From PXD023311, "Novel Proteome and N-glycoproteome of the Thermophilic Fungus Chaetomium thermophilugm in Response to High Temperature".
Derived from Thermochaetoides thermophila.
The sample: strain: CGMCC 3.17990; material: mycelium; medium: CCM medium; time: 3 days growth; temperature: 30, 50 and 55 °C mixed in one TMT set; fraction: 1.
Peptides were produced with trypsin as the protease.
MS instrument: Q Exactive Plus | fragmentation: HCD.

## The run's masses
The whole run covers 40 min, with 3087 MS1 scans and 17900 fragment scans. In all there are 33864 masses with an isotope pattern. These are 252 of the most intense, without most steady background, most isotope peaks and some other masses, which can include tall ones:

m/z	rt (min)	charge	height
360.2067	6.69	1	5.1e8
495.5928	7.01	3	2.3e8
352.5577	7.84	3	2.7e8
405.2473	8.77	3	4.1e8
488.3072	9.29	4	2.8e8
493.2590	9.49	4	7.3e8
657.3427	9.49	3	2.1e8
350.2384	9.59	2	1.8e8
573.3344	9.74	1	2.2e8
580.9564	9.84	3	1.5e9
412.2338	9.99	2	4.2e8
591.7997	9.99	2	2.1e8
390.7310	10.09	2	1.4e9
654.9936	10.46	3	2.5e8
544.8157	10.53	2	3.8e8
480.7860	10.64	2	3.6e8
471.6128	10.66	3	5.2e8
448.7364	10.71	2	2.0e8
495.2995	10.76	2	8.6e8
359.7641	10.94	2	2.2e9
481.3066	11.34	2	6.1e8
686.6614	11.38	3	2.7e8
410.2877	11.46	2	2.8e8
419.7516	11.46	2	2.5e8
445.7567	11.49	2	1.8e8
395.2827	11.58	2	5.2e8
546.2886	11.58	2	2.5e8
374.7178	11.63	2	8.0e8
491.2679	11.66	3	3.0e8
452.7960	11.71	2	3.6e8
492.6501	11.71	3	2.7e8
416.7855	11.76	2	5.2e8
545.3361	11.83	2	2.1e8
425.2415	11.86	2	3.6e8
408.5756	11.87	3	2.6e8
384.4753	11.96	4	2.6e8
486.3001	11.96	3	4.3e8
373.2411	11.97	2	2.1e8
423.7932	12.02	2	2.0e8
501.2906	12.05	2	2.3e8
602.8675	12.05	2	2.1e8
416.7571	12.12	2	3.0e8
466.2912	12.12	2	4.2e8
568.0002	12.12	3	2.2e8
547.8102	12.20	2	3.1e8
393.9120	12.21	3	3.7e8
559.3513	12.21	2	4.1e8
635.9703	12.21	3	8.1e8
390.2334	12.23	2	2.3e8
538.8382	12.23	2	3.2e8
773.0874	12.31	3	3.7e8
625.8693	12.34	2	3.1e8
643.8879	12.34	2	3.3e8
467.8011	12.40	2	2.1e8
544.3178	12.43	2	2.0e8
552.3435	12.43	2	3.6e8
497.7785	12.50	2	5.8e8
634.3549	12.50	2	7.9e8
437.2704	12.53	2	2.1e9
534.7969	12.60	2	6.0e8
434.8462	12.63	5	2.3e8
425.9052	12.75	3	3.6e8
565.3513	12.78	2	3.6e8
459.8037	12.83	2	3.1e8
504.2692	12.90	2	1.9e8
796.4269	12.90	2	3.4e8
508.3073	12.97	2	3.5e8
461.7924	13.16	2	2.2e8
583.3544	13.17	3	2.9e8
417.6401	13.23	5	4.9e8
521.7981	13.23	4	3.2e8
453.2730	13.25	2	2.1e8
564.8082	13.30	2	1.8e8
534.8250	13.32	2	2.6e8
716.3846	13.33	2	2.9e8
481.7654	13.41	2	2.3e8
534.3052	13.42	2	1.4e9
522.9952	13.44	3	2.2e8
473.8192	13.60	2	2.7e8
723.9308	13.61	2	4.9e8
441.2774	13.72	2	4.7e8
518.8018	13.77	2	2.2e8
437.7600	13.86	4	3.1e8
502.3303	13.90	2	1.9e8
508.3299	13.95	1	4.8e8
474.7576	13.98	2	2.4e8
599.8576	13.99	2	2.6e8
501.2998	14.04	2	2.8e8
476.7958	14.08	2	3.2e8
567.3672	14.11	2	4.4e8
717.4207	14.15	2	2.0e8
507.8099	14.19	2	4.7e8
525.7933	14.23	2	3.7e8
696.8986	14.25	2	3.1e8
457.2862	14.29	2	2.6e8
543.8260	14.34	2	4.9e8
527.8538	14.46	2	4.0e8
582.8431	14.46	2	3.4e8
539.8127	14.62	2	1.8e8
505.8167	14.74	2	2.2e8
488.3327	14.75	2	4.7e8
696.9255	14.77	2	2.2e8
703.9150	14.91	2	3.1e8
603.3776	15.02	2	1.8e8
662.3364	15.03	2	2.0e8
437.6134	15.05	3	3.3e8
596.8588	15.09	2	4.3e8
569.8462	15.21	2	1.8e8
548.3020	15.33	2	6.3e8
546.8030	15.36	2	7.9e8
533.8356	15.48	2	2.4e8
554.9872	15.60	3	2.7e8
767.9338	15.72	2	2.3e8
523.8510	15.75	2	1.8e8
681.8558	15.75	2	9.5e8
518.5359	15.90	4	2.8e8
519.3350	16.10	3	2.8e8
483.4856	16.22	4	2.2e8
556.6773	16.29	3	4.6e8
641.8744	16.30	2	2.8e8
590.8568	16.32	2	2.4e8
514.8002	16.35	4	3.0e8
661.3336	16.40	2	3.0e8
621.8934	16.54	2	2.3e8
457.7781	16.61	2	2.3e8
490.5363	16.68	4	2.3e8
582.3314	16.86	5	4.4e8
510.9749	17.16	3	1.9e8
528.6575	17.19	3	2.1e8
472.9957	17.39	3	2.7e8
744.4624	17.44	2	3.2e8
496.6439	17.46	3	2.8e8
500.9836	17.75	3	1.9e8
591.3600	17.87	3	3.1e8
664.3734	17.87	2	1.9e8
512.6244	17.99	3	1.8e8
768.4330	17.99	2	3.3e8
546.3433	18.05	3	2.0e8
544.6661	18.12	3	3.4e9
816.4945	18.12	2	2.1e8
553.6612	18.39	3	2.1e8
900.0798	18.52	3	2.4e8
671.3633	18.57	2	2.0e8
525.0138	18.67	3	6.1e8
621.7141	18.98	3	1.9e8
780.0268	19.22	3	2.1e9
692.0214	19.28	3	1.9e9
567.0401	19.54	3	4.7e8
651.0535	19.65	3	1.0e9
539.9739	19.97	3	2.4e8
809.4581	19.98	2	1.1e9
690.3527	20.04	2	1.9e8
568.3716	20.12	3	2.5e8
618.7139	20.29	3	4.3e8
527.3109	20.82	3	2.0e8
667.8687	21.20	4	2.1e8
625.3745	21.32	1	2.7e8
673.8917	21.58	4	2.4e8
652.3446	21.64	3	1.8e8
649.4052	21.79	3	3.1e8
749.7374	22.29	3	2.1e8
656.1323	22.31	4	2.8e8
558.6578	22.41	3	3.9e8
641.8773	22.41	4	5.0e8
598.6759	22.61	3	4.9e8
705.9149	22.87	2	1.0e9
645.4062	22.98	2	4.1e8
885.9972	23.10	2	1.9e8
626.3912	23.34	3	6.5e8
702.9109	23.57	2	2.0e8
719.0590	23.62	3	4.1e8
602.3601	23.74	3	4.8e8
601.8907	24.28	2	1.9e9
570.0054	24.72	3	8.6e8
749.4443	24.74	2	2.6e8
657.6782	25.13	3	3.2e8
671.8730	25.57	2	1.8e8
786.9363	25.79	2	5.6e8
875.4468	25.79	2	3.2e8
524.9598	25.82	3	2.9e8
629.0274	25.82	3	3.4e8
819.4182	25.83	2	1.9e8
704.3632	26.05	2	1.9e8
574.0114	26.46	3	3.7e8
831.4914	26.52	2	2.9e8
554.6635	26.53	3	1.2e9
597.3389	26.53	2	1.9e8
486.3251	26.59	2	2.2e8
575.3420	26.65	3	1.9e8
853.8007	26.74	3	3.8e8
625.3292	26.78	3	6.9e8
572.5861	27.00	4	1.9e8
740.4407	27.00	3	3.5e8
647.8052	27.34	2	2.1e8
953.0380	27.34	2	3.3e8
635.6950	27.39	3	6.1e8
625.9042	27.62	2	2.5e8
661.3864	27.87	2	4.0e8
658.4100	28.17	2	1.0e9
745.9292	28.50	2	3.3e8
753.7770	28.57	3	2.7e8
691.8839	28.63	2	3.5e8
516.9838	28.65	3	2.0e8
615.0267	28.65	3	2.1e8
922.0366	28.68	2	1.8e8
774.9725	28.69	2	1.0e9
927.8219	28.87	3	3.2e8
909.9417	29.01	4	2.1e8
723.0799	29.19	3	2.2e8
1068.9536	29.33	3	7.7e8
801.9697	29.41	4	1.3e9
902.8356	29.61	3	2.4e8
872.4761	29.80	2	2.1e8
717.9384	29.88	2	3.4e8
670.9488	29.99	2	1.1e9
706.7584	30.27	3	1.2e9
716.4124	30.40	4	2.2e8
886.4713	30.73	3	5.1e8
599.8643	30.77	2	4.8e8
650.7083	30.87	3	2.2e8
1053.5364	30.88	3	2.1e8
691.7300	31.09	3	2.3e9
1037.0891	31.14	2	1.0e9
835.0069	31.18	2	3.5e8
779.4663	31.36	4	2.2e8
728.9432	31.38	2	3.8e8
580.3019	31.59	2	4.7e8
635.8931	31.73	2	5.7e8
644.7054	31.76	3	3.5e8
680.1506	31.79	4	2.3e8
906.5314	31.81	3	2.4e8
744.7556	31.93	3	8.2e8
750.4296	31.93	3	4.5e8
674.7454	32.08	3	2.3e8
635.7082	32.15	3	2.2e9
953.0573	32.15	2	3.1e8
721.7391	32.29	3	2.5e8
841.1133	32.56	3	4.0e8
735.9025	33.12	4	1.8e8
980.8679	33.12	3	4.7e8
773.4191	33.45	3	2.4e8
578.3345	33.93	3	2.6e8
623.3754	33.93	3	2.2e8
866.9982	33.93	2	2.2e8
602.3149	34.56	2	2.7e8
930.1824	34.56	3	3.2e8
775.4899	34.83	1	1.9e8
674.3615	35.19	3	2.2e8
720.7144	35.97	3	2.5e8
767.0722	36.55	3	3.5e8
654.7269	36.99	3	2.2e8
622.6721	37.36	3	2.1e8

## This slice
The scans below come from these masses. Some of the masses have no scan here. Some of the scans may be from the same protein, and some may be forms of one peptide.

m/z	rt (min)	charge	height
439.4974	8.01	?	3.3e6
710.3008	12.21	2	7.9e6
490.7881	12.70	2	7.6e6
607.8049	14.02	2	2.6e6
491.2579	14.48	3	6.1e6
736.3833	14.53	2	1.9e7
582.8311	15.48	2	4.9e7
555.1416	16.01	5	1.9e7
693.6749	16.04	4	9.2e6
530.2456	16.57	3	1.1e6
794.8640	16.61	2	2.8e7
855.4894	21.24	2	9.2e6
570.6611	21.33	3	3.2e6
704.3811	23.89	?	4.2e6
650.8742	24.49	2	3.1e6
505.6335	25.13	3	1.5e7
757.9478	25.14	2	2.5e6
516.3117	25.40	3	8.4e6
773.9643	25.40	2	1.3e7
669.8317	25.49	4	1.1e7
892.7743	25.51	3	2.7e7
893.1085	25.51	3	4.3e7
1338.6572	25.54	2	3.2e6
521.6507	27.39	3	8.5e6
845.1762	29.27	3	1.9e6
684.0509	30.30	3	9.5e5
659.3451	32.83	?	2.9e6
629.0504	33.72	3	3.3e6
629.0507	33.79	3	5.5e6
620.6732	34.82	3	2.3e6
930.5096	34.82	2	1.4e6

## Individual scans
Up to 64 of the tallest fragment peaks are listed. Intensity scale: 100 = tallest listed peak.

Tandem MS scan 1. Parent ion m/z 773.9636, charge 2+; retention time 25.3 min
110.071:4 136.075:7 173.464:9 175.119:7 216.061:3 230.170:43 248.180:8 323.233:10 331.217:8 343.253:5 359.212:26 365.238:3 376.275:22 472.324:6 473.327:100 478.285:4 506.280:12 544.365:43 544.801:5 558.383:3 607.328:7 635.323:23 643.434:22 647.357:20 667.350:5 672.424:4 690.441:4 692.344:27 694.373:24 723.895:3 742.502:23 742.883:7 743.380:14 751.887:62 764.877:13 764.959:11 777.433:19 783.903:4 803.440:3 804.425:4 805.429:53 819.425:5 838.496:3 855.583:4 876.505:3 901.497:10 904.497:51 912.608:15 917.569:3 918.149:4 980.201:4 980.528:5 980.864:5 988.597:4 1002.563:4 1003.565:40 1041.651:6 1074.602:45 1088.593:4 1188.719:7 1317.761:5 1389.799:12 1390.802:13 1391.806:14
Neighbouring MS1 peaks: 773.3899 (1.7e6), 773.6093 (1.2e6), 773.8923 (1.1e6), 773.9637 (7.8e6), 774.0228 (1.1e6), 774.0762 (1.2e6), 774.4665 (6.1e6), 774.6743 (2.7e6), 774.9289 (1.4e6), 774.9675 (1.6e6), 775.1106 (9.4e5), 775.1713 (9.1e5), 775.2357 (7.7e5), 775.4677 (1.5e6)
Ion assignments:
376.275,y1 +K(+229.16)
473.327,y2 +P
544.365,y3 +A
643.434,y4 +V
742.502,y5 +V
855.583,y6 +I
912.608,y7 +G
1041.651,y8 +E
1188.719,y9 +F
359.212,b1 +(+229.16)-E
506.280,b2 +F
635.323,b3 +E
692.344,b4 +G
805.429,b5 +I
904.497,b6 +V
1003.565,b7 +V
1074.602,b8 +A
331.217,a1
478.285,a2
607.328,a3
777.433,a5
876.505,a6
764.959,p-18^2
230.170,tag ion
Peptide candidates:
* (+229.16)-EFEGIVVAPK(+229.16) (almost certain, 99%)
Protein: Vacuolar protein sorting-associated protein 35 (CTHT_0035730, G0S709, Chaetomium thermophilum)

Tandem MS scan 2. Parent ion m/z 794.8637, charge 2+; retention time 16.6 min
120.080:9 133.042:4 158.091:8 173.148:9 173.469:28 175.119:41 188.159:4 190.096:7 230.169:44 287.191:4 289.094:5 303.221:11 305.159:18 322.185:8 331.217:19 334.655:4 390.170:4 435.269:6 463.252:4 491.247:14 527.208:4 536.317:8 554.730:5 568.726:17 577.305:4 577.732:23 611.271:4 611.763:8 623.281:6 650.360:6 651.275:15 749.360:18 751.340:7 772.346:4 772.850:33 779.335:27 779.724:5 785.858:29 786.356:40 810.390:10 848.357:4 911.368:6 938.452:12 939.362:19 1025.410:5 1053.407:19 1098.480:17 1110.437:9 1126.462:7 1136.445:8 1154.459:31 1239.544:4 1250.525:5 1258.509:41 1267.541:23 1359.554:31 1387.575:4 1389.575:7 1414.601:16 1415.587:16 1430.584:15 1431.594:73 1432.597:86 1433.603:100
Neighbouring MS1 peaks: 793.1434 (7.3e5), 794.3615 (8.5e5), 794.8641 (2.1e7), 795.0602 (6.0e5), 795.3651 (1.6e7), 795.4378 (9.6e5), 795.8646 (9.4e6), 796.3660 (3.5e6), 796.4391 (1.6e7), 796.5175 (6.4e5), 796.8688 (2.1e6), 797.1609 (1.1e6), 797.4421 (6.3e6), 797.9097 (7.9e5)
Ion assignments:
175.119,y1 +R
322.185,y2 +F
435.269,y3 +L
536.317,y4 +T
650.360,y5 +N
810.390,y6 +C(+57.02)
938.452,y7 +Q
1098.480,y8 +C(+57.02)
1258.509,y9 +C(+57.02)
331.217,b1 +(+229.16)-T
491.247,b2 +C(+57.02)
651.275,b3 +C(+57.02)
779.335,b4 +Q
939.362,b5 +C(+57.02)
1053.407,b6 +N
1154.459,b7 +T
1267.541,b8 +L
1414.601,b9 +F
158.091,y1-17
305.159,y2-17
1136.445,b7-18
303.221,a1
463.252,a2
623.281,a3
751.340,a4
911.368,a5
1025.410,a6
1126.462,a7
1239.544,a8
785.858,p-18^2
786.356,p-17^2
289.094,internal C(+57.02)Q
120.080,imm(F)
133.042,imm(C(cam))
230.169,tag ion
Peptide candidates:
* (+229.16)-TC(+57.02)C(+57.02)QC(+57.02)NTLFR (almost certain, 99%)
Protein: Uncharacterized protein (CTHT_0034390, G0S669, Chaetomium thermophilum)

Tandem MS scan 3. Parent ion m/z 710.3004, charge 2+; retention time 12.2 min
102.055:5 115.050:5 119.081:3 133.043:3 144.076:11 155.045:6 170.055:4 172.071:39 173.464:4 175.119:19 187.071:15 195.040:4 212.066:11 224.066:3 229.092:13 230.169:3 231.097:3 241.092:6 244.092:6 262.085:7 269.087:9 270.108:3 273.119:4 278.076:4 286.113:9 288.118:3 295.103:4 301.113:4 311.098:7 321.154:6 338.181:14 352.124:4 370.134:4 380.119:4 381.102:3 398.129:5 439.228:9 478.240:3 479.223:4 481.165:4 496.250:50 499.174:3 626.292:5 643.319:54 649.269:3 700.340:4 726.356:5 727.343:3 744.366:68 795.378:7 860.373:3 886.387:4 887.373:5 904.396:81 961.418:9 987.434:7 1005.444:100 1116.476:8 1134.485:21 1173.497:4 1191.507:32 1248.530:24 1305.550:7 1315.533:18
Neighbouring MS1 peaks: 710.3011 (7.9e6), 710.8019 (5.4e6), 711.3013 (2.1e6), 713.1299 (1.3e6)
Ion assignments:
175.119,y1 +R
338.181,y2 +Y
439.228,y3 +T
496.250,y4 +G
643.319,y5 +F
744.366,y6 +T
904.396,y7 +C(+57.02)
1005.444,y8 +T
1134.485,y9 +E
1191.507,y10 +G
1248.530,y11 +G
1305.550,y12 +G
172.071,b2 +NG
229.092,b3 +G
286.113,b4 +G
321.154,y2-17
478.240,y4-18
479.223,y4-17
626.292,y5-17
726.356,y6-18
727.343,y6-17
886.387,y7-18
887.373,y7-17
987.434,y8-18
1116.476,y9-18
1173.497,y10-18
155.045,b2-17
212.066,b3-17
269.087,b4-17
398.129,b5-17
499.174,b6-17
144.076,a2
115.050,internal GG
187.071,internal GE
231.097,internal ET
244.092,internal GGE
262.085,internal TC(+57.02)
270.108,internal GET-18
288.118,internal GET
301.113,internal GGGE
102.055,imm(E)
133.043,imm(C(cam))
Peptide candidates:
* NGGGETC(+57.02)TFGTYR (almost certain, 99%)
Protein: C3H1-type domain-containing protein (CTHT_0018490, G0S2U2, Chaetomium thermophilum)

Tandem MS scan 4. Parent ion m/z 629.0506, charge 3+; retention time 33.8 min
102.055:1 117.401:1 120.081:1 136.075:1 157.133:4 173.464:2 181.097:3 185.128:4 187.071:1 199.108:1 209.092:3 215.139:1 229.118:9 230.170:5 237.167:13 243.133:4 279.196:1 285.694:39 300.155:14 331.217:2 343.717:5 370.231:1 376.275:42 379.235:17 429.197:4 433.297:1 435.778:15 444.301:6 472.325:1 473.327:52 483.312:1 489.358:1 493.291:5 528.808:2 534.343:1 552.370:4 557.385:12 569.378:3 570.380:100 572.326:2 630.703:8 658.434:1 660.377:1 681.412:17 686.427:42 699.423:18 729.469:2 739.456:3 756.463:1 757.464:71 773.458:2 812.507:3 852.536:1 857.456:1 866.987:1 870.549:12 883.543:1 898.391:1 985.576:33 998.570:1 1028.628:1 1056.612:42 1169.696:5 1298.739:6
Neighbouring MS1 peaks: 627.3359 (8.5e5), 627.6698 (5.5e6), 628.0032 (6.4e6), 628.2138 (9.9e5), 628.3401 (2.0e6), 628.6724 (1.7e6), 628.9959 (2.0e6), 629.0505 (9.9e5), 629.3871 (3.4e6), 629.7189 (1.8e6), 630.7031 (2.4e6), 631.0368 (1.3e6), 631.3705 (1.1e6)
Ion assignments:
331.217,y2 +RR
444.301,y3 +I
557.385,y4 +I
279.196,y4^2
686.427,y5 +E
343.717,y5^2
985.576,y8 +VAE
493.291,y8^2
1056.612,y9 +A
528.808,y9^2
534.343,b8^2
300.155,internal VEA
429.197,internal VAEE
102.055,imm(E)
230.170,tag ion
Peptide candidates:
* (+229.16)-IVRVEAVAEEIIRR isolated at M+3 (highly likely, 90%)
Protein: Glutamine synthetase (CTHT_0063010, G0SEA0, Chaetomium thermophilum)

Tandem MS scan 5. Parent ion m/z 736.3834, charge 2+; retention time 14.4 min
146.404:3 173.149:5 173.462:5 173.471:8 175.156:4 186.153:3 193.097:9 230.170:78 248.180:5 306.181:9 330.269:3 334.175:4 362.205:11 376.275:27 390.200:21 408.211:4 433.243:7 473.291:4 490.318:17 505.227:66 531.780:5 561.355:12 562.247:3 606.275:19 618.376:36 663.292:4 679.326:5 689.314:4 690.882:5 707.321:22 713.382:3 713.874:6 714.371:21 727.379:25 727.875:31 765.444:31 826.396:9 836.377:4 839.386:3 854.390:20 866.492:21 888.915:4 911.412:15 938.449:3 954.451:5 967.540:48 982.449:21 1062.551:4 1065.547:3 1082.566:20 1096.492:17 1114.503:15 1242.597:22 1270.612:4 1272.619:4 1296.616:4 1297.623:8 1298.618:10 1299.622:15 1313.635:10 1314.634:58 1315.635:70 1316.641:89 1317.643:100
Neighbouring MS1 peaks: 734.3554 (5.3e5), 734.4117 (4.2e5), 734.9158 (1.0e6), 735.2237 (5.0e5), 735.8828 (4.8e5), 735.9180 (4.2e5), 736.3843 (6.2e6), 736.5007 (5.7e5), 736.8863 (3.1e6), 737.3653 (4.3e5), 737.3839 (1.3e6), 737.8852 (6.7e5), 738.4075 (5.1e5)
Ion assignments:
376.275,y1 +K(+229.16)
490.318,y2 +N
561.355,y3 +A
618.376,y4 +G
765.444,y5 +F
866.492,y6 +T
967.540,y7 +T
1082.566,y8 +D
390.200,b1 +(+229.16)-C(+57.02)
505.227,b2 +D
606.275,b3 +T
707.321,b4 +T
854.390,b5 +F
911.412,b6 +G
982.449,b7 +A
1096.492,b8 +N
473.291,y2-17
1065.547,y8-17
689.314,b4-18
836.377,b5-18
362.205,a1
679.326,a4
826.396,a5
954.451,a7
727.379,p-18^2
727.875,p-17^2
230.170,tag ion
Peptide candidates:
* (+229.16)-C(+57.02)DTTFGANK(+229.16) (almost certain, 99%)
Protein: Uncharacterized protein (CTHT_0034390, G0S669, Chaetomium thermophilum)

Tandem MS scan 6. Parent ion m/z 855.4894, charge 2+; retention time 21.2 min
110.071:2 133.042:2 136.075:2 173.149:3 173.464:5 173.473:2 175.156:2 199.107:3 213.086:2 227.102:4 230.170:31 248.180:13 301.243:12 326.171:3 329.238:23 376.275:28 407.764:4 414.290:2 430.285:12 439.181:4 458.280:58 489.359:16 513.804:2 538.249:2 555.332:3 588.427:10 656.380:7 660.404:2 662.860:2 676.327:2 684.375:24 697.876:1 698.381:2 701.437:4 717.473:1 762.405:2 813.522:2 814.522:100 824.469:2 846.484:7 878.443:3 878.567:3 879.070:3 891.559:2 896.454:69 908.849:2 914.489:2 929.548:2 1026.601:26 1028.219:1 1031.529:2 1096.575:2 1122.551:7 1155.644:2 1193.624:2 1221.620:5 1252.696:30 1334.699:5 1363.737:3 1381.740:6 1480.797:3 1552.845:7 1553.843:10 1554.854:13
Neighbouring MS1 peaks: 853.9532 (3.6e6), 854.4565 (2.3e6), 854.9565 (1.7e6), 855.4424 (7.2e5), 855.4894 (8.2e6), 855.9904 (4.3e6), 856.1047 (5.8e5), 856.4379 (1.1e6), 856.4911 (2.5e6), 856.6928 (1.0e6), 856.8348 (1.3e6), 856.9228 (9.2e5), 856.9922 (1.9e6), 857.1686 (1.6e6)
Ion assignments:
376.275,y1 +K(+229.16)
489.359,y2 +L
588.427,y3 +V
717.473,y4 +E
814.522,y5 +P
407.764,y5^2
929.548,y6 +D
1026.601,y7 +P
513.804,y7^2
1155.644,y8 +E
1252.696,y9 +P
1381.740,y10 +E
329.238,b1 +(+229.16)-V
458.280,b2 +E
555.332,b3 +P
684.375,b4 +E
896.454,b6 +PD
1122.551,b8 +PE
1221.620,b9 +V
1334.699,b10 +L
1363.737,y10-18
878.443,b6-18
301.243,a1
430.285,a2
656.380,a4
1193.624,a9
846.484,p-18^2
199.107,internal EP-28
213.086,internal PD
227.102,internal EP
326.171,internal PEV
439.181,internal PEPD
538.249,internal PDPEV
230.170,tag ion
Peptide candidates:
* (+229.16)-VEPEPDPEVLK(+229.16) (almost certain, 99%)
Protein: Uncharacterized protein (CTHT_0034390, G0S669, Chaetomium thermophilum)

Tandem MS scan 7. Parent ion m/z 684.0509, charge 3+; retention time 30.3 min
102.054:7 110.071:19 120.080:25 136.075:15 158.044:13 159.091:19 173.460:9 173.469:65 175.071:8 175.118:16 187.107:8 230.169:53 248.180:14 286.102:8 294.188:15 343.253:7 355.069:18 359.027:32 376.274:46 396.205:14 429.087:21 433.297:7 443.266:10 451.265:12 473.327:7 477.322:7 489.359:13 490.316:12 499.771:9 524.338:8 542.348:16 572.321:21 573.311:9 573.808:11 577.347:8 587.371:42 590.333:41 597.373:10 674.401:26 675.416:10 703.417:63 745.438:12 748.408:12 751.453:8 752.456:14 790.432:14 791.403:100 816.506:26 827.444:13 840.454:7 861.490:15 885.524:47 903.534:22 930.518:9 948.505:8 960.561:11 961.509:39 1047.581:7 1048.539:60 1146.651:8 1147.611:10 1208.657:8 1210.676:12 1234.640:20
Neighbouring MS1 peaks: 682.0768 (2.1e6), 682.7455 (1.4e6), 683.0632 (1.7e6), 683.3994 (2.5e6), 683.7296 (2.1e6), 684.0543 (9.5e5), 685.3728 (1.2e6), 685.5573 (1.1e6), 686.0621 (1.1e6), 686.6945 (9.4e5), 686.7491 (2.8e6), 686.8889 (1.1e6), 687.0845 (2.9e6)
Ion assignments:
175.118,y1 +R
451.265,y3 +LY
791.403,y6 +PQD
396.205,y6^2
961.509,y8 +GL
1048.539,y9 +S
1147.611,y10 +V
1234.640,y11 +S
590.333,b4
703.417,b5 +I
816.506,b6 +L
903.534,b7 +S
1146.651,b10 +VSG
572.321,b4-18
885.524,b7-18
187.107,internal SV
136.075,imm(Y)
230.169,tag ion
Peptide candidates:
* (+229.16)-ASTTILSVSGLPQDLYR (almost certain, 99%)
Protein: Protein CFT1 (CTHT_0058560, G0SCW0, Chaetomium thermophilum)

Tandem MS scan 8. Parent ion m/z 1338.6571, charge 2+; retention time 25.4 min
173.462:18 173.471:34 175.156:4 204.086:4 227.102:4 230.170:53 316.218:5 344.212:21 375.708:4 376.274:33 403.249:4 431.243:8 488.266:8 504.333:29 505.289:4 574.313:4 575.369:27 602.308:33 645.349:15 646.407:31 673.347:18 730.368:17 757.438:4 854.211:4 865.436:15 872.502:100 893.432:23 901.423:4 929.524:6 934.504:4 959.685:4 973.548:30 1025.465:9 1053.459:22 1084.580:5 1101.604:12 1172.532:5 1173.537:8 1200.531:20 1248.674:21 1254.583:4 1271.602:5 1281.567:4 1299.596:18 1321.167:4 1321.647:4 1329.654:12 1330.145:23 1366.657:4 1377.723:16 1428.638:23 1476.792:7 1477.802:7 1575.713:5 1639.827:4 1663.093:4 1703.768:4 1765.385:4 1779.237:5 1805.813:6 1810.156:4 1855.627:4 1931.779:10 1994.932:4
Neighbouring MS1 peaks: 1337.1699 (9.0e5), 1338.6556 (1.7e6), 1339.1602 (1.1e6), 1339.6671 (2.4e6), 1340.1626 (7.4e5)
Ion assignments:
376.274,y1 +K(+229.16)
504.333,y2 +Q
575.369,y3 +A
646.407,y4 +A
872.502,y6 +PE
973.548,y7 +T
1101.604,y8 +Q
1248.674,y9 +F
1377.723,y10 +E
1476.792,y11 +V
344.212,b1 +(+229.16)-N
431.243,b2 +S
488.266,b3 +G
602.308,b4 +N
673.347,b5 +A
730.368,b6 +G
893.432,b7 +Y
1053.459,b8 +C(+57.02)
1200.531,b9 +F
1299.596,b10 +V
1428.638,b11 +E
1575.713,b12 +F
1703.768,b13 +Q
757.438,y5-18
1084.580,y8-17
316.218,a1
403.249,a2
574.313,a4
645.349,a5
865.436,a7
1025.465,a8
1172.532,a9
1271.602,a10
1329.654,p-18^2
1330.145,p-17^2
227.102,internal PE
230.170,tag ion
1477.802,y11 M+1
Peptide candidates:
* (+229.16)-NSGNAGYC(+57.02)FVEFQTPEAAQK(+229.16) (almost certain, 99%)
Protein: RRM domain-containing protein (CTHT_0055850, G0SC42, Chaetomium thermophilum)

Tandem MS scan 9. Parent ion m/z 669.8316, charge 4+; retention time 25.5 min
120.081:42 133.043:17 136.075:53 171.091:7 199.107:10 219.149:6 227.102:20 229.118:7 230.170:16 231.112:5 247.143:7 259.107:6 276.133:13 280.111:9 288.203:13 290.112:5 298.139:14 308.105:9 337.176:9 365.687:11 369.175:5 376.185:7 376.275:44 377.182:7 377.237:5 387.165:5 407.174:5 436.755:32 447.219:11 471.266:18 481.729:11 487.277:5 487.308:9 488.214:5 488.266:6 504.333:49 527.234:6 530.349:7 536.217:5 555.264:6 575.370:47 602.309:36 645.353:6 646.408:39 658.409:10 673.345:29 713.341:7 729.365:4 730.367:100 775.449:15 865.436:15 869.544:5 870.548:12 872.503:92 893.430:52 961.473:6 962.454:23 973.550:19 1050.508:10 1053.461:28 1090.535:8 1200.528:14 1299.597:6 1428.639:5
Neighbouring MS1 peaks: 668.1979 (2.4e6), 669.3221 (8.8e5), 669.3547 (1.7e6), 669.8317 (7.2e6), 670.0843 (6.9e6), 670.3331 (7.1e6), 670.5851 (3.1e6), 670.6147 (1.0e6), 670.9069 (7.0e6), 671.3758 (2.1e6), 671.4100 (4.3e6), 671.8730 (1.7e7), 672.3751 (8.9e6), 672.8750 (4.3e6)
The same neutral mass as scan 8, at another charge and at about the same time. The peaks in common include scan 8's b10, b11, y1, y2, y3, y4, y6 and y7.
Ion assignments:
376.275,y1 +K(+229.16)
504.333,y2 +Q
575.370,y3 +A
646.408,y4 +A
775.449,y5 +E
872.503,y6 +P
436.755,y6^2
973.550,y7 +T
487.277,y7^2
488.266,b3 +(+229.16)-NSG
602.309,b4 +N
673.345,b5 +A
730.367,b6 +G
893.430,b7 +Y
1053.461,b8 +C(+57.02)
1200.528,b9 +F
1299.597,b10 +V
1428.639,b11 +E
487.308,y2-17
713.341,b6-17
645.353,a5
865.436,a7
199.107,internal TP
219.149,internal FV-28
227.102,internal PE
229.118,internal VE
247.143,internal FV
276.133,internal FQ
280.111,internal C(+57.02)F-28
298.139,internal PEA
308.105,internal C(+57.02)F
369.175,internal PEAA
376.185,internal FVE
377.182,internal FQT
407.174,internal C(+57.02)FV
536.217,internal C(+57.02)FVE
120.081,imm(F)
133.043,imm(C(cam))
136.075,imm(Y)
230.170,tag ion
Peptide candidates:
* (+229.16)-NSGNAGYC(+57.02)FVEFQTPEAAQK(+229.16) (almost certain, 99%)
Protein: RRM domain-containing protein (CTHT_0055850, G0SC42, Chaetomium thermophilum)

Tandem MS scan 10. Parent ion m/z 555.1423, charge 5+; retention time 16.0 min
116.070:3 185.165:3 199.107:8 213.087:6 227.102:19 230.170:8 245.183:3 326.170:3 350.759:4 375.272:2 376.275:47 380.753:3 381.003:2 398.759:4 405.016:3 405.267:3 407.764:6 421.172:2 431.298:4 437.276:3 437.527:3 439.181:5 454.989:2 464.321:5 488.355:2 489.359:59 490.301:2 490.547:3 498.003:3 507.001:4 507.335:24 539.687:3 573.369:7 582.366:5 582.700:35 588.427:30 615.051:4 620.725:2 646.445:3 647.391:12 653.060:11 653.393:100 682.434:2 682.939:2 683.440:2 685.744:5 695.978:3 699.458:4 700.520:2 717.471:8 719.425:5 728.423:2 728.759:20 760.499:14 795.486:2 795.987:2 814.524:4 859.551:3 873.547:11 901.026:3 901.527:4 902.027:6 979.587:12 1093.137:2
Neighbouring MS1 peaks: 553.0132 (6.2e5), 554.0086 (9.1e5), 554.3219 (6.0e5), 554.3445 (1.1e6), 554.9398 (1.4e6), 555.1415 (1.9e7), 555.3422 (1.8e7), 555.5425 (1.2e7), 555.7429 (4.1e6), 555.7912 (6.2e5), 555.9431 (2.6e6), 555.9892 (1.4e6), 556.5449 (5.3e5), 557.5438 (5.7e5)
Compared with scan 6, the neutral mass is about 1061.71 Da heavier. Shared peaks include scan 6's y1, y2, y3, y4, y5 and y5^2.
Ion assignments:
376.275,y1 +K(+229.16)
489.359,y2 +L
245.183,y2^2
588.427,y3 +V
717.471,y4 +E
814.524,y5 +P
407.764,y5^2
350.759,b2^2 +(+229.16)-IK(+229.16)
646.445,b5^2 +PHK(+229.16)
431.298,b5^3
695.978,b6^2 +V
464.321,b6^3
760.499,b7^2 +E
507.335,b7^3
539.687,b8^3 +P
873.547,b9^2 +E
582.700,b9^3
615.051,b10^3 +P
979.587,b11^2 +D
653.393,b11^3
685.744,b12^3 +P
728.759,b13^3 +E
699.458,y4-18
398.759,y5-18^2
199.107,internal EP-28
213.087,internal PD
227.102,internal EP
326.170,internal VEP
439.181,internal PEPD
230.170,tag ion
Peptide candidates:
* (+229.16)-IK(+229.16)PHK(+229.16)VEPEPDPEVLK(+229.16) (almost certain, 99%)
Protein: Uncharacterized protein (CTHT_0034390, G0S669, Chaetomium thermophilum)

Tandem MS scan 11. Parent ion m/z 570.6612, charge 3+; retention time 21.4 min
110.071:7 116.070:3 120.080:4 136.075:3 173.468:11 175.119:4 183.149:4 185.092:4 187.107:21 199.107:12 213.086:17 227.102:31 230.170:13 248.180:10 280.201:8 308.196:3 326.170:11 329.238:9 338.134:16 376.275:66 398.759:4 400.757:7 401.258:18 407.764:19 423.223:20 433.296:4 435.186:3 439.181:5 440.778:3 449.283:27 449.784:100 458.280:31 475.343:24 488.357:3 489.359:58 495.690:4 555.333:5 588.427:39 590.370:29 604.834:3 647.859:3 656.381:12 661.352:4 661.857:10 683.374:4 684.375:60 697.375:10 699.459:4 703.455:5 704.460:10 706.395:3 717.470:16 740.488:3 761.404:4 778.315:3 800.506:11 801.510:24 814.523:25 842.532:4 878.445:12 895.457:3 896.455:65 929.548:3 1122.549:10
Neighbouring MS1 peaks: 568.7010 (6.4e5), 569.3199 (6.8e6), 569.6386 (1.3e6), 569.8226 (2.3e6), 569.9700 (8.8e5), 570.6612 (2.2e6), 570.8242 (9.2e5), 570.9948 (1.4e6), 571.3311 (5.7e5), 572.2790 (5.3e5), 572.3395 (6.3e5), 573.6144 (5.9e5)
The same neutral mass as scan 6, at another charge and at about the same time. Shared peaks include scan 6's b8, y1, y2, y3, y4, y5, y5^2 and y6.
Ion assignments:
376.275,y1 +K(+229.16)
489.359,y2 +L
588.427,y3 +V
717.470,y4 +E
814.523,y5 +P
407.764,y5^2
929.548,y6 +D
329.238,b1 +(+229.16)-V
458.280,b2 +E
555.333,b3 +P
684.375,b4 +E
896.455,b6 +PD
1122.549,b8 +PE
699.459,y4-18
398.759,y5-18^2
878.445,b6-18
656.381,a4
185.092,internal PD-28
199.107,internal EP-28
213.086,internal PD
227.102,internal EP
326.170,internal PEV
439.181,internal PEPD
230.170,tag ion
Peptide candidates:
* (+229.16)-VEPEPDPEVLK(+229.16) (almost certain, 99%)
Protein: Uncharacterized protein (CTHT_0034390, G0S669, Chaetomium thermophilum)

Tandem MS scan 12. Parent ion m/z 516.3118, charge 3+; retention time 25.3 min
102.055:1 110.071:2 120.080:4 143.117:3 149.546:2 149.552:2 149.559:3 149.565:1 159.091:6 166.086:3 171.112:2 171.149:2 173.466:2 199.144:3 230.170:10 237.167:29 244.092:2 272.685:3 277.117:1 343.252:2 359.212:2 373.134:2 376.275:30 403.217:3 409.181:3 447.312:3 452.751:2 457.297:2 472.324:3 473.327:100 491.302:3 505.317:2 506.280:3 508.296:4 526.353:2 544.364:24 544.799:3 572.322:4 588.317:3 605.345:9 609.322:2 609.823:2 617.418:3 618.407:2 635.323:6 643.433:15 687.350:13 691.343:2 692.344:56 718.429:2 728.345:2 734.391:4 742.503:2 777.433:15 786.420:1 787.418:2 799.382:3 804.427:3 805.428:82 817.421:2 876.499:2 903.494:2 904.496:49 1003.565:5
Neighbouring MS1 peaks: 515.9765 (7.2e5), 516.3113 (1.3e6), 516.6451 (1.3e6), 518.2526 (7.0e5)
Same neutral mass as scan 1, in a different charge state and at about the same time. Recurring here: that scan's b5, b6, b7, y1, y2, y3, y4 and y5.
Ion assignments:
376.275,y1 +K(+229.16)
473.327,y2 +P
237.167,y2^2
544.364,y3 +A
272.685,y3^2
643.433,y4 +V
742.503,y5 +V
359.212,b1 +(+229.16)-E
506.280,b2 +F
635.323,b3 +E
692.344,b4 +G
805.428,b5 +I
904.496,b6 +V
1003.565,b7 +V
526.353,y3-18
787.418,b5-18
777.433,a5
876.499,a6
143.117,internal GI-28
171.112,internal GI
171.149,internal VV-28
199.144,internal VV
277.117,internal FE
102.055,imm(E)
120.080,imm(F)
230.170,tag ion
Peptide candidates:
* (+229.16)-EFEGIVVAPK(+229.16) (almost certain, 99%)
Protein: Vacuolar protein sorting-associated protein 35 (CTHT_0035730, G0S709, Chaetomium thermophilum)

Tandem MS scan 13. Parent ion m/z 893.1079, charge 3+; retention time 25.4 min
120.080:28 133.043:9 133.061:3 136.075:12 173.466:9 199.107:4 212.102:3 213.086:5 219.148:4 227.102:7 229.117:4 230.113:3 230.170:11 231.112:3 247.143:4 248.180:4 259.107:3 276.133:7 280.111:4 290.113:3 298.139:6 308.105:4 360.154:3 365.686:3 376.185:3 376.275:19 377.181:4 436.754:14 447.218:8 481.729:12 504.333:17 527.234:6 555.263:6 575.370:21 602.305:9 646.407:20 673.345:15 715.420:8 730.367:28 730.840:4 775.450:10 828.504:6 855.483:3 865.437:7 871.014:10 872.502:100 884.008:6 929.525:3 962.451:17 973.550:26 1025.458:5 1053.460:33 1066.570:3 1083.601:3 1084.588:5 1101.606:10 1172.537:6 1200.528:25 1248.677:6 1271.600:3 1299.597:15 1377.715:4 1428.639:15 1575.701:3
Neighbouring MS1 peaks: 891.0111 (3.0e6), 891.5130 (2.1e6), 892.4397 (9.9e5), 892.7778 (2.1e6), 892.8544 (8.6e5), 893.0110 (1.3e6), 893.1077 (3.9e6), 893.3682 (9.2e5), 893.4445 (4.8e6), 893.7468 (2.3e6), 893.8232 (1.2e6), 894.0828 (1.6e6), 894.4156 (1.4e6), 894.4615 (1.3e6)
Ion assignments:
376.275,y1 +K(+229.16)
504.333,y2 +Q
575.370,y3 +A
646.407,y4 +A
775.450,y5 +E
872.502,y6 +P
436.754,y6^2
973.550,y7 +T
1101.606,y8 +Q
1248.677,y9 +F
1377.715,y10 +E
602.305,b4
673.345,b5 +A
730.367,b6 +G
1053.460,b8 +YC(+57.02)
1200.528,b9 +F
1299.597,b10 +V
1428.639,b11 +E
1575.701,b12 +F
855.483,y6-17
1083.601,y8-18
1084.588,y8-17
1172.537,a9
1271.600,a10
199.107,internal TP
212.102,internal QT-18
219.148,internal FV-28
227.102,internal PE
229.117,internal VE
230.113,internal QT
247.143,internal FV
276.133,internal FQ
280.111,internal C(+57.02)F-28
298.139,internal PEA
308.105,internal C(+57.02)F
376.185,internal FVE
377.181,internal FQT
120.080,imm(F)
133.043,imm(C(cam))
136.075,imm(Y)
230.170,tag ion
Peptide candidates:
* (+229.16)-NSGNAGYC(+57.02)FVEFQTPEAAQK(+229.16) isolated at M+1 (almost certain, 99%)
Protein: RRM domain-containing protein (CTHT_0055850, G0SC42, Chaetomium thermophilum)

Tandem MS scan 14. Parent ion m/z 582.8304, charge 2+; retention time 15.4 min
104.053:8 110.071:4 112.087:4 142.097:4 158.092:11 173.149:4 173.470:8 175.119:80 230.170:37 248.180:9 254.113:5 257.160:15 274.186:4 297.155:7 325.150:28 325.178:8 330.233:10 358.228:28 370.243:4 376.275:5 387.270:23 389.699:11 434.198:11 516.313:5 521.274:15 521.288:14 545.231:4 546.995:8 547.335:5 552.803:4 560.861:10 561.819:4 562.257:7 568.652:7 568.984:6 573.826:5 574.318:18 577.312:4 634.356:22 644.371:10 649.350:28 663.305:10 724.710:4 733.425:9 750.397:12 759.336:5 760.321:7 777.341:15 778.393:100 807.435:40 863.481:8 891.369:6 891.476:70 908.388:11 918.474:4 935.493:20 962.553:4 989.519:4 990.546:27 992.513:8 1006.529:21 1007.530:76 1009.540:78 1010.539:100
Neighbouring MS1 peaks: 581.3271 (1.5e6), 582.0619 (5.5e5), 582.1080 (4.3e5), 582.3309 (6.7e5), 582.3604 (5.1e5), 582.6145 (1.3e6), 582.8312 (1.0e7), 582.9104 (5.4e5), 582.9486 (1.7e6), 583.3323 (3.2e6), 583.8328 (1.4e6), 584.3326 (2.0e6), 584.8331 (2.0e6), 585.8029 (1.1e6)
Ion assignments:
175.119,y1 +R
274.186,y2 +V
387.270,y3 +L
516.313,y4 +E
644.371,y5 +Q
807.435,y6 +Y
358.228,b1 +(+229.16)-Q
521.288,b2 +Y
649.350,b3 +Q
778.393,b4 +E
891.476,b5 +L
990.546,b6 +V
158.092,y1-17
257.160,y2-17
370.243,y3-17
330.233,a1
750.397,a4
863.481,a5
962.553,a6
573.826,p-18^2
574.318,p-17^2
112.087,imm(R-17)
230.170,tag ion
Peptide candidates:
* (+229.16)-QYQELVR (almost certain, 99%)
Protein: 26S proteasome regulatory subunit-like protein (CTHT_0044010, G0S8Z7, Chaetomium thermophilum)

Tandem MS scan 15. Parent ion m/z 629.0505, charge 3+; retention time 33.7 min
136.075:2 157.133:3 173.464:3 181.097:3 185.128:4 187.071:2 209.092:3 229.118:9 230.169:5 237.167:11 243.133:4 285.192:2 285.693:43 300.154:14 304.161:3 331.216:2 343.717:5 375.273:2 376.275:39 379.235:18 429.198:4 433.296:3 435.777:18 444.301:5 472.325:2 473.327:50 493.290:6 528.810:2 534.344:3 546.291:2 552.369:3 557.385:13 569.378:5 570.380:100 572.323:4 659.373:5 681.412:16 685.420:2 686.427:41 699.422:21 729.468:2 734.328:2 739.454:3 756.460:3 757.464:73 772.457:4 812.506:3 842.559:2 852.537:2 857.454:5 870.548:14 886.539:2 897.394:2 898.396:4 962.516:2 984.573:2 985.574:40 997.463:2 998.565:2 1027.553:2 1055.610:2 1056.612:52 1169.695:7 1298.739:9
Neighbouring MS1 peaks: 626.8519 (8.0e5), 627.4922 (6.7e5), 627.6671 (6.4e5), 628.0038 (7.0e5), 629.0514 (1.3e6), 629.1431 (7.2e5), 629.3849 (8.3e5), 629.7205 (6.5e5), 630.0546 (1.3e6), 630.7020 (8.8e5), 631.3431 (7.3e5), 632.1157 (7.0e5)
Ion assignments:
331.216,y2 +RR
444.301,y3 +I
557.385,y4 +I
686.427,y5 +E
343.717,y5^2
985.574,y8 +VAE
493.290,y8^2
1056.612,y9 +A
528.810,y9^2
534.344,b8^2
300.154,internal VEA
429.198,internal VAEE
230.169,tag ion
Peptide candidates:
* (+229.16)-IVRVEAVAEEIIRR isolated at M+3 (about even, 55%)
* another sequence or form (about even, 45%)
Protein: Glutamine synthetase (CTHT_0063010, G0SEA0, Chaetomium thermophilum), if the peptide is right

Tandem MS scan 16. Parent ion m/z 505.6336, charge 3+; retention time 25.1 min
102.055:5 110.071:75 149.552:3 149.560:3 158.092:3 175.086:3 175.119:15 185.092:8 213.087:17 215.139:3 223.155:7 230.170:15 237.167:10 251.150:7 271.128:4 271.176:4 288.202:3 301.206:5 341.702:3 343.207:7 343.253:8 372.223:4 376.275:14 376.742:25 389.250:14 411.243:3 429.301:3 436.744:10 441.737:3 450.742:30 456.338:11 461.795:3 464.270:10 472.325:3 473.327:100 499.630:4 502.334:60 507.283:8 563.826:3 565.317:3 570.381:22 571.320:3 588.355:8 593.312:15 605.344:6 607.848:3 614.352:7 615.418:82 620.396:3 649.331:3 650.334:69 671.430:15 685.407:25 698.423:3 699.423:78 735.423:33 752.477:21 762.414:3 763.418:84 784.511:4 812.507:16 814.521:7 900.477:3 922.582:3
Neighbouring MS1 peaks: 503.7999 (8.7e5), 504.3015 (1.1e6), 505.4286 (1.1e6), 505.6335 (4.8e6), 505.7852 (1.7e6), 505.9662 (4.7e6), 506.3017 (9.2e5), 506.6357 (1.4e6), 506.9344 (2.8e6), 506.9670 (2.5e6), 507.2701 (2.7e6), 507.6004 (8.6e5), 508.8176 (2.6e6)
Ion assignments:
175.119,y1 +R
288.202,y2 +I
389.250,y3 +T
502.334,y4 +L
615.418,y5 +L
752.477,y6 +H
376.742,y6^2
922.582,y8 +GL
461.795,y8^2
607.848,y10^2 +YE
301.206,b1 +(+229.16)-A
464.270,b2 +Y
593.312,b3 +E
650.334,b4 +G
763.418,b5 +L
900.477,b6 +H
450.742,b6^2
507.283,b7^2 +L
563.826,b8^2 +L
614.352,b9^2 +T
158.092,y1-17
271.176,y2-17
372.223,y3-17
441.737,b6-18^2
605.344,b9-18^2
565.317,a3
735.423,a5
499.630,p-18^3
215.139,internal LT
223.155,internal LH-28
251.150,internal LH
102.055,imm(E)
110.071,imm(H)
230.170,tag ion
Peptide candidates:
* (+229.16)-AYEGLHLLTIR (almost certain, 99%)
Protein: 26S proteasome regulatory subunit-like protein (CTHT_0044010, G0S8Z7, Chaetomium thermophilum)

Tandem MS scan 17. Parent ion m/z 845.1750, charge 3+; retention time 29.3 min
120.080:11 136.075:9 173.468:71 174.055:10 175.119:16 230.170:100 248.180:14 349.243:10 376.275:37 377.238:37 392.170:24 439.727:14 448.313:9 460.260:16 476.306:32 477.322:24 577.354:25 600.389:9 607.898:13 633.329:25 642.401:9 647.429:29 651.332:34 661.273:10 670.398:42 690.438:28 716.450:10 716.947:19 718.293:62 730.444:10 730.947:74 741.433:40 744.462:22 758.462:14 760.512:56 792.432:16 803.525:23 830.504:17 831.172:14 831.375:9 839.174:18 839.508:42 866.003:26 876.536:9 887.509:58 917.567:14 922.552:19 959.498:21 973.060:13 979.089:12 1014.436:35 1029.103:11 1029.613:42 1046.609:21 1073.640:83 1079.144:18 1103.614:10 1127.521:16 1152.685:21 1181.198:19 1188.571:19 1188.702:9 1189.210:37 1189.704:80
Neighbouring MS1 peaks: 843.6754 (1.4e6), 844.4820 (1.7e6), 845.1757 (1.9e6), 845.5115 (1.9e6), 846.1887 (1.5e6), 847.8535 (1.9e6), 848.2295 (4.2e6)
Ion assignments:
376.275,y1 +K(+229.16)
477.322,y2 +T
647.429,y4 +GI
760.512,y5 +I
1073.640,y8 +PTD
744.462,y10^2 +GK(+229.16)
866.003,y12^2 +NE
922.552,y13^2 +L
979.089,y14^2 +L
1029.613,y15^2 +T
1079.144,y16^2 +V
377.238,b1 +(+229.16)-F
476.306,b2 +V
577.354,b3 +T
690.438,b4 +L
803.525,b5 +L
917.567,b6 +N
1046.609,b7 +E
730.947,b9^2 +GK(+229.16)
887.509,b12^2 +PTD
1029.103,b15^2 +IGI
349.243,a1
448.313,a2
839.174,p-18^3
839.508,p-17^3
120.080,imm(F)
230.170,tag ion
Peptide candidates:
* (+229.16)-FVTLLNEGK(+229.16)PTDIGITK(+229.16) (almost certain, 99%)
Protein: Glutamine synthetase (CTHT_0063010, G0SEA0, Chaetomium thermophilum)

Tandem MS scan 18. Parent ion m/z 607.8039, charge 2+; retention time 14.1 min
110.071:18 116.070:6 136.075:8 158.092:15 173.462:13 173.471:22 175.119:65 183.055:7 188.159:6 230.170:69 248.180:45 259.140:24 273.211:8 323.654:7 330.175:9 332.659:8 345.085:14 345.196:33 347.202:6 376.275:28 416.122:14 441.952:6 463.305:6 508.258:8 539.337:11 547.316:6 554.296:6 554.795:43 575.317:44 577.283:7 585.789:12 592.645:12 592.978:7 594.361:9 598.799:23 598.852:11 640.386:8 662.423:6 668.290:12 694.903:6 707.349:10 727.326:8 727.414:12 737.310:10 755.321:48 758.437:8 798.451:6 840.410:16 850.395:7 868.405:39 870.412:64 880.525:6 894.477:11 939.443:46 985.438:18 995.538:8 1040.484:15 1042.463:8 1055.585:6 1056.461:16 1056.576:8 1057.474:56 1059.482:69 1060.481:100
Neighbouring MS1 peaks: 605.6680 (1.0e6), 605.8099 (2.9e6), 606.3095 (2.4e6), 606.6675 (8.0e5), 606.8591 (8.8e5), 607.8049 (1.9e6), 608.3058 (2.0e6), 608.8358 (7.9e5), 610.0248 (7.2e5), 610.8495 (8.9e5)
Ion assignments:
175.119,y1 +R
347.202,y3 +AT
547.316,y5 +SL
707.349,y6 +C(+57.02)
870.412,y7 +Y
345.196,b1 +(+229.16)-D
508.258,b2 +Y
668.290,b3 +C(+57.02)
755.321,b4 +S
868.405,b5 +L
939.443,b6 +A
1040.484,b7 +T
158.092,y1-17
259.140,y2-17
330.175,y3-17
737.310,b4-18
850.395,b5-18
727.326,a4
840.410,a5
598.799,p-18^2
136.075,imm(Y)
230.170,tag ion
Peptide candidates:
* (+229.16)-DYC(+57.02)SLATR (almost certain, 99%)
Protein: Mitochondrial distribution and morphology protein 10 (MDM10, G0SFK6, Chaetomium thermophilum)

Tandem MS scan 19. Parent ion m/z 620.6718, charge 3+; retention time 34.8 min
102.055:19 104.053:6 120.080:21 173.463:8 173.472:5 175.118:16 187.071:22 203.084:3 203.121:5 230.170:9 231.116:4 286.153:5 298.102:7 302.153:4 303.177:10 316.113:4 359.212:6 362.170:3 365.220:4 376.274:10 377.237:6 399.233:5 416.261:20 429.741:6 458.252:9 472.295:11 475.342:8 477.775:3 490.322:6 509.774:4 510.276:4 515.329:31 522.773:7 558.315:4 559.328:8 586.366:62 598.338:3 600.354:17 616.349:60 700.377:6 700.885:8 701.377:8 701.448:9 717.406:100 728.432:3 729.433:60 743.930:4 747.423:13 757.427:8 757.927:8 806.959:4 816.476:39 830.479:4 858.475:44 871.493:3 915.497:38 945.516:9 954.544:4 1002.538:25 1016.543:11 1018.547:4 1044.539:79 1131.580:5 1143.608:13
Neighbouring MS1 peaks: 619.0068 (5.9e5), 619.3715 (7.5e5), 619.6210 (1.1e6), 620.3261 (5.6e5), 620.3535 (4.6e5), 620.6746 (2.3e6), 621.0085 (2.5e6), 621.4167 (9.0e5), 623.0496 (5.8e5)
Ion assignments:
175.118,y1 +R
303.177,y2 +Q
416.261,y3 +L
515.329,y4 +V
586.366,y5 +A
717.406,y6 +M
816.476,y7 +V
945.516,y8 +E
1002.538,y9 +G
1131.580,y10 +E
359.212,b1 +(+229.16)-E
472.295,b2 +I
559.328,b3 +S
616.349,b4 +G
729.433,b5 +L
858.475,b6 +E
915.497,b7 +G
1044.539,b8 +E
1143.608,b9 +V
286.153,y2-17
399.233,y3-17
700.377,y6-17
598.338,b4-18
830.479,a6
1016.543,a8
187.071,internal EG
203.084,internal MA
203.121,internal VM-28
231.116,internal VM
298.102,internal EGE-18
302.153,internal VMA
316.113,internal EGE
102.055,imm(E)
104.053,imm(M)
230.170,tag ion
Peptide candidates:
* (+229.16)-EISGLEGEVMAVLQR (almost certain, 99%)
Protein: E3 ubiquitin-protein ligase CHIP (CTHT_0036200, G0S7A9, Chaetomium thermophilum)

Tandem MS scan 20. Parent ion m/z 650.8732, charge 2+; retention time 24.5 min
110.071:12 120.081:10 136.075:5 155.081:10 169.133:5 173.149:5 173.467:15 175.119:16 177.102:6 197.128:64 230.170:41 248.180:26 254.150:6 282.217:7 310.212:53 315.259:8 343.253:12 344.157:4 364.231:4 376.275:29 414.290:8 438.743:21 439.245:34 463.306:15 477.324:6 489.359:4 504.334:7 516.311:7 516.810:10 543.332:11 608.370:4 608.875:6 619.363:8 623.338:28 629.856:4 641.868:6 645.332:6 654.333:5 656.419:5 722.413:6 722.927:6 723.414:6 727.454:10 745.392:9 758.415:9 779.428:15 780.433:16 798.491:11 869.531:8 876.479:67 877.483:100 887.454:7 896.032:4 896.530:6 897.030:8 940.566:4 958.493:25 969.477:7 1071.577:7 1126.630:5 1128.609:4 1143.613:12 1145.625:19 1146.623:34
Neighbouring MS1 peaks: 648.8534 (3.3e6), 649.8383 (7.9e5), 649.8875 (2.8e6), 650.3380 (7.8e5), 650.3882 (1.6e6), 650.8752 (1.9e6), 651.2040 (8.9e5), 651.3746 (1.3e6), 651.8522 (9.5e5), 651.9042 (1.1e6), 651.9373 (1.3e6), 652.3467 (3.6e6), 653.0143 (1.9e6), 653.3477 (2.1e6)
Ion assignments:
175.119,y1 +R
645.332,y7
758.415,y8 +L
887.454,y9 +E
958.493,y10 +A
343.253,b1 +(+229.16)-L
414.290,b2 +A
543.332,b3 +E
656.419,b4 +L
727.454,b5 +A
798.491,b6 +A
869.531,b7 +A
940.566,b8 +A
1126.630,b10 +GE
344.157,y3-17
315.259,a1
641.868,p-18^2
230.170,tag ion
Peptide candidates:
* (+229.16)-LAELAAAAGER (almost certain, 99%)
Protein: D-arabinose 1-dehydrogenase [NAD(P)+]-like protein (CTHT_0046510, G0S9N3, Chaetomium thermophilum)

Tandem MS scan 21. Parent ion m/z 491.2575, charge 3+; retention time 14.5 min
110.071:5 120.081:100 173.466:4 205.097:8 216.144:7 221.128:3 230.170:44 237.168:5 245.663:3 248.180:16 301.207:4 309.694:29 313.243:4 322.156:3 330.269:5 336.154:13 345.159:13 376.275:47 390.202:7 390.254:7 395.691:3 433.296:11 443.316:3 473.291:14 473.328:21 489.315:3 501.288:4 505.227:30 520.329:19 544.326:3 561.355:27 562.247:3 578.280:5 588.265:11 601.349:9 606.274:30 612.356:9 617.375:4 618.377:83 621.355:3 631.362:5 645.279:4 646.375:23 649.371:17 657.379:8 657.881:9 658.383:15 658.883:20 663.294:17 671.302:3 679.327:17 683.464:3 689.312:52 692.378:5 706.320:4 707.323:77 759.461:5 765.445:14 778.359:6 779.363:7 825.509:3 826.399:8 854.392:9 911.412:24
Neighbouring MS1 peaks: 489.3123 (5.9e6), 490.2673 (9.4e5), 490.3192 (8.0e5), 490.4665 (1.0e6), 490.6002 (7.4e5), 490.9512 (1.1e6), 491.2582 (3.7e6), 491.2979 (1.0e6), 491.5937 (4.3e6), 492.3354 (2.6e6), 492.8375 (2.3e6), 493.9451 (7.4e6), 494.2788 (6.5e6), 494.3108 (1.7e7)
Same neutral mass as scan 5, at another charge and at about the same time. The peaks in common include that scan's b3, b4, b5, b6, y1, y3, y4 and y5.
Ion assignments:
376.275,y1 +K(+229.16)
245.663,y2^2 +N
561.355,y3 +A
618.377,y4 +G
309.694,y4^2
765.445,y5 +F
390.202,b1 +(+229.16)-C(+57.02)
505.227,b2 +D
606.274,b3 +T
707.323,b4 +T
854.392,b5 +F
911.412,b6 +G
473.291,y2-17
544.326,y3-17
601.349,y4-17
588.265,b3-18
689.312,b4-18
578.280,a3
679.327,a4
826.399,a5
205.097,internal FG
120.081,imm(F)
230.170,tag ion
Peptide candidates:
* (+229.16)-C(+57.02)DTTFGANK(+229.16) (almost certain, 99%)
Protein: Uncharacterized protein (CTHT_0034390, G0S669, Chaetomium thermophilum)

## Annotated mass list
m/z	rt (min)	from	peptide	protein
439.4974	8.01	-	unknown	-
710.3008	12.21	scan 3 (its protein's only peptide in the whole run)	NGGGETC(+57.02)TFGTYR	C3H1-type domain-containing protein (G0S2U2) (rests on one peptide)
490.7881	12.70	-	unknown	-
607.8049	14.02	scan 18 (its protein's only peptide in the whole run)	(+229.16)-DYC(+57.02)SLATR	MDM10 (rests on one peptide)
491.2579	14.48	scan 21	(+229.16)-C(+57.02)DTTFGANK(+229.16)	Uncharacterized protein (G0S669)
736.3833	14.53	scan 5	(+229.16)-C(+57.02)DTTFGANK(+229.16)	Uncharacterized protein (G0S669)
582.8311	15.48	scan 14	(+229.16)-QYQELVR	26S proteasome regulatory subunit-like protein (G0S8Z7)
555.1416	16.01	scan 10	(+229.16)-IK(+229.16)PHK(+229.16)VEPEPDPEVLK(+229.16)	Uncharacterized protein (G0S669)
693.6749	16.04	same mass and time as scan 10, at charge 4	(+229.16)-IK(+229.16)PHK(+229.16)VEPEPDPEVLK(+229.16)	Uncharacterized protein (G0S669)
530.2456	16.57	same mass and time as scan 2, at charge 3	(+229.16)-TC(+57.02)C(+57.02)QC(+57.02)NTLFR	Uncharacterized protein (G0S669)
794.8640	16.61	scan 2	(+229.16)-TC(+57.02)C(+57.02)QC(+57.02)NTLFR	Uncharacterized protein (G0S669)
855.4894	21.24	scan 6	(+229.16)-VEPEPDPEVLK(+229.16)	Uncharacterized protein (G0S669)
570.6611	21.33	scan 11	(+229.16)-VEPEPDPEVLK(+229.16)	Uncharacterized protein (G0S669)
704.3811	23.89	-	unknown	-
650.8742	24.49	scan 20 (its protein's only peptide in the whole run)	(+229.16)-LAELAAAAGER	D-arabinose 1-dehydrogenase [NAD(P)+]-like protein (G0S9N3) (rests on one peptide)
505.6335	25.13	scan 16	(+229.16)-AYEGLHLLTIR	26S proteasome regulatory subunit-like protein (G0S8Z7)
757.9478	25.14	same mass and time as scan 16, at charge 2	(+229.16)-AYEGLHLLTIR	26S proteasome regulatory subunit-like protein (G0S8Z7)
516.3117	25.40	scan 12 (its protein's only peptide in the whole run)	(+229.16)-EFEGIVVAPK(+229.16)	Vacuolar protein sorting-associated protein 35 (G0S709) (rests on one peptide)
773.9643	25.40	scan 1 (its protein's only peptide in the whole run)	(+229.16)-EFEGIVVAPK(+229.16)	Vacuolar protein sorting-associated protein 35 (G0S709) (rests on one peptide)
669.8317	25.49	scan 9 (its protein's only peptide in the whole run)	(+229.16)-NSGNAGYC(+57.02)FVEFQTPEAAQK(+229.16)	RRM domain-containing protein (G0SC42) (rests on one peptide)
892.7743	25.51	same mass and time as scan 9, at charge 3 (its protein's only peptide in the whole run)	(+229.16)-NSGNAGYC(+57.02)FVEFQTPEAAQK(+229.16)	RRM domain-containing protein (G0SC42) (rests on one peptide)
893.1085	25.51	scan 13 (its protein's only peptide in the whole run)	(+229.16)-NSGNAGYC(+57.02)FVEFQTPEAAQK(+229.16) isolated at M+1	RRM domain-containing protein (G0SC42) (rests on one peptide)
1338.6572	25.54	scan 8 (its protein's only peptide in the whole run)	(+229.16)-NSGNAGYC(+57.02)FVEFQTPEAAQK(+229.16)	RRM domain-containing protein (G0SC42) (rests on one peptide)
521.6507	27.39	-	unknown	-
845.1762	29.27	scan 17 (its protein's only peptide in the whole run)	(+229.16)-FVTLLNEGK(+229.16)PTDIGITK(+229.16)	Glutamine synthetase (G0SEA0) (rests on one peptide)
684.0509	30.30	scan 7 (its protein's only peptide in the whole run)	(+229.16)-ASTTILSVSGLPQDLYR	Protein CFT1 (G0SCW0) (rests on one peptide)
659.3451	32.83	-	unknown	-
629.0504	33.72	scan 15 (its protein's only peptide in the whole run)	(+229.16)-IVRVEAVAEEIIRR isolated at M+3 (uncertain)	Glutamine synthetase (G0SEA0), if the peptide is right (rests on one peptide)
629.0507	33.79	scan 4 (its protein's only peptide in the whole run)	(+229.16)-IVRVEAVAEEIIRR isolated at M+3	Glutamine synthetase (G0SEA0) (rests on one peptide)
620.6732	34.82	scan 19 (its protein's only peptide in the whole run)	(+229.16)-EISGLEGEVMAVLQR	E3 ubiquitin-protein ligase CHIP (G0S7A9) (rests on one peptide)
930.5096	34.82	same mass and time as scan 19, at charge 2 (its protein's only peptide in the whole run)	(+229.16)-EISGLEGEVMAVLQR	E3 ubiquitin-protein ligase CHIP (G0S7A9) (rests on one peptide)

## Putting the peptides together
- Scans 2, 5, 6, 10, 11 and 21: 4 peptides of Uncharacterized protein (CTHT_0034390, G0S669, Chaetomium thermophilum). These scans cover residues 120-128, 207-216 and 289-304 of its 318 residues.
- Scans 4 and 17: 2 peptides of Glutamine synthetase (CTHT_0063010, G0SEA0, Chaetomium thermophilum). These scans cover residues 142-155 and 476-492 of its 879 residues. Scan 15 may belong here too.
- Scans 14 and 16: 2 peptides of 26S proteasome regulatory subunit-like protein (CTHT_0044010, G0S8Z7, Chaetomium thermophilum). These scans cover residues 221-231 and 465-471 of its 495 residues.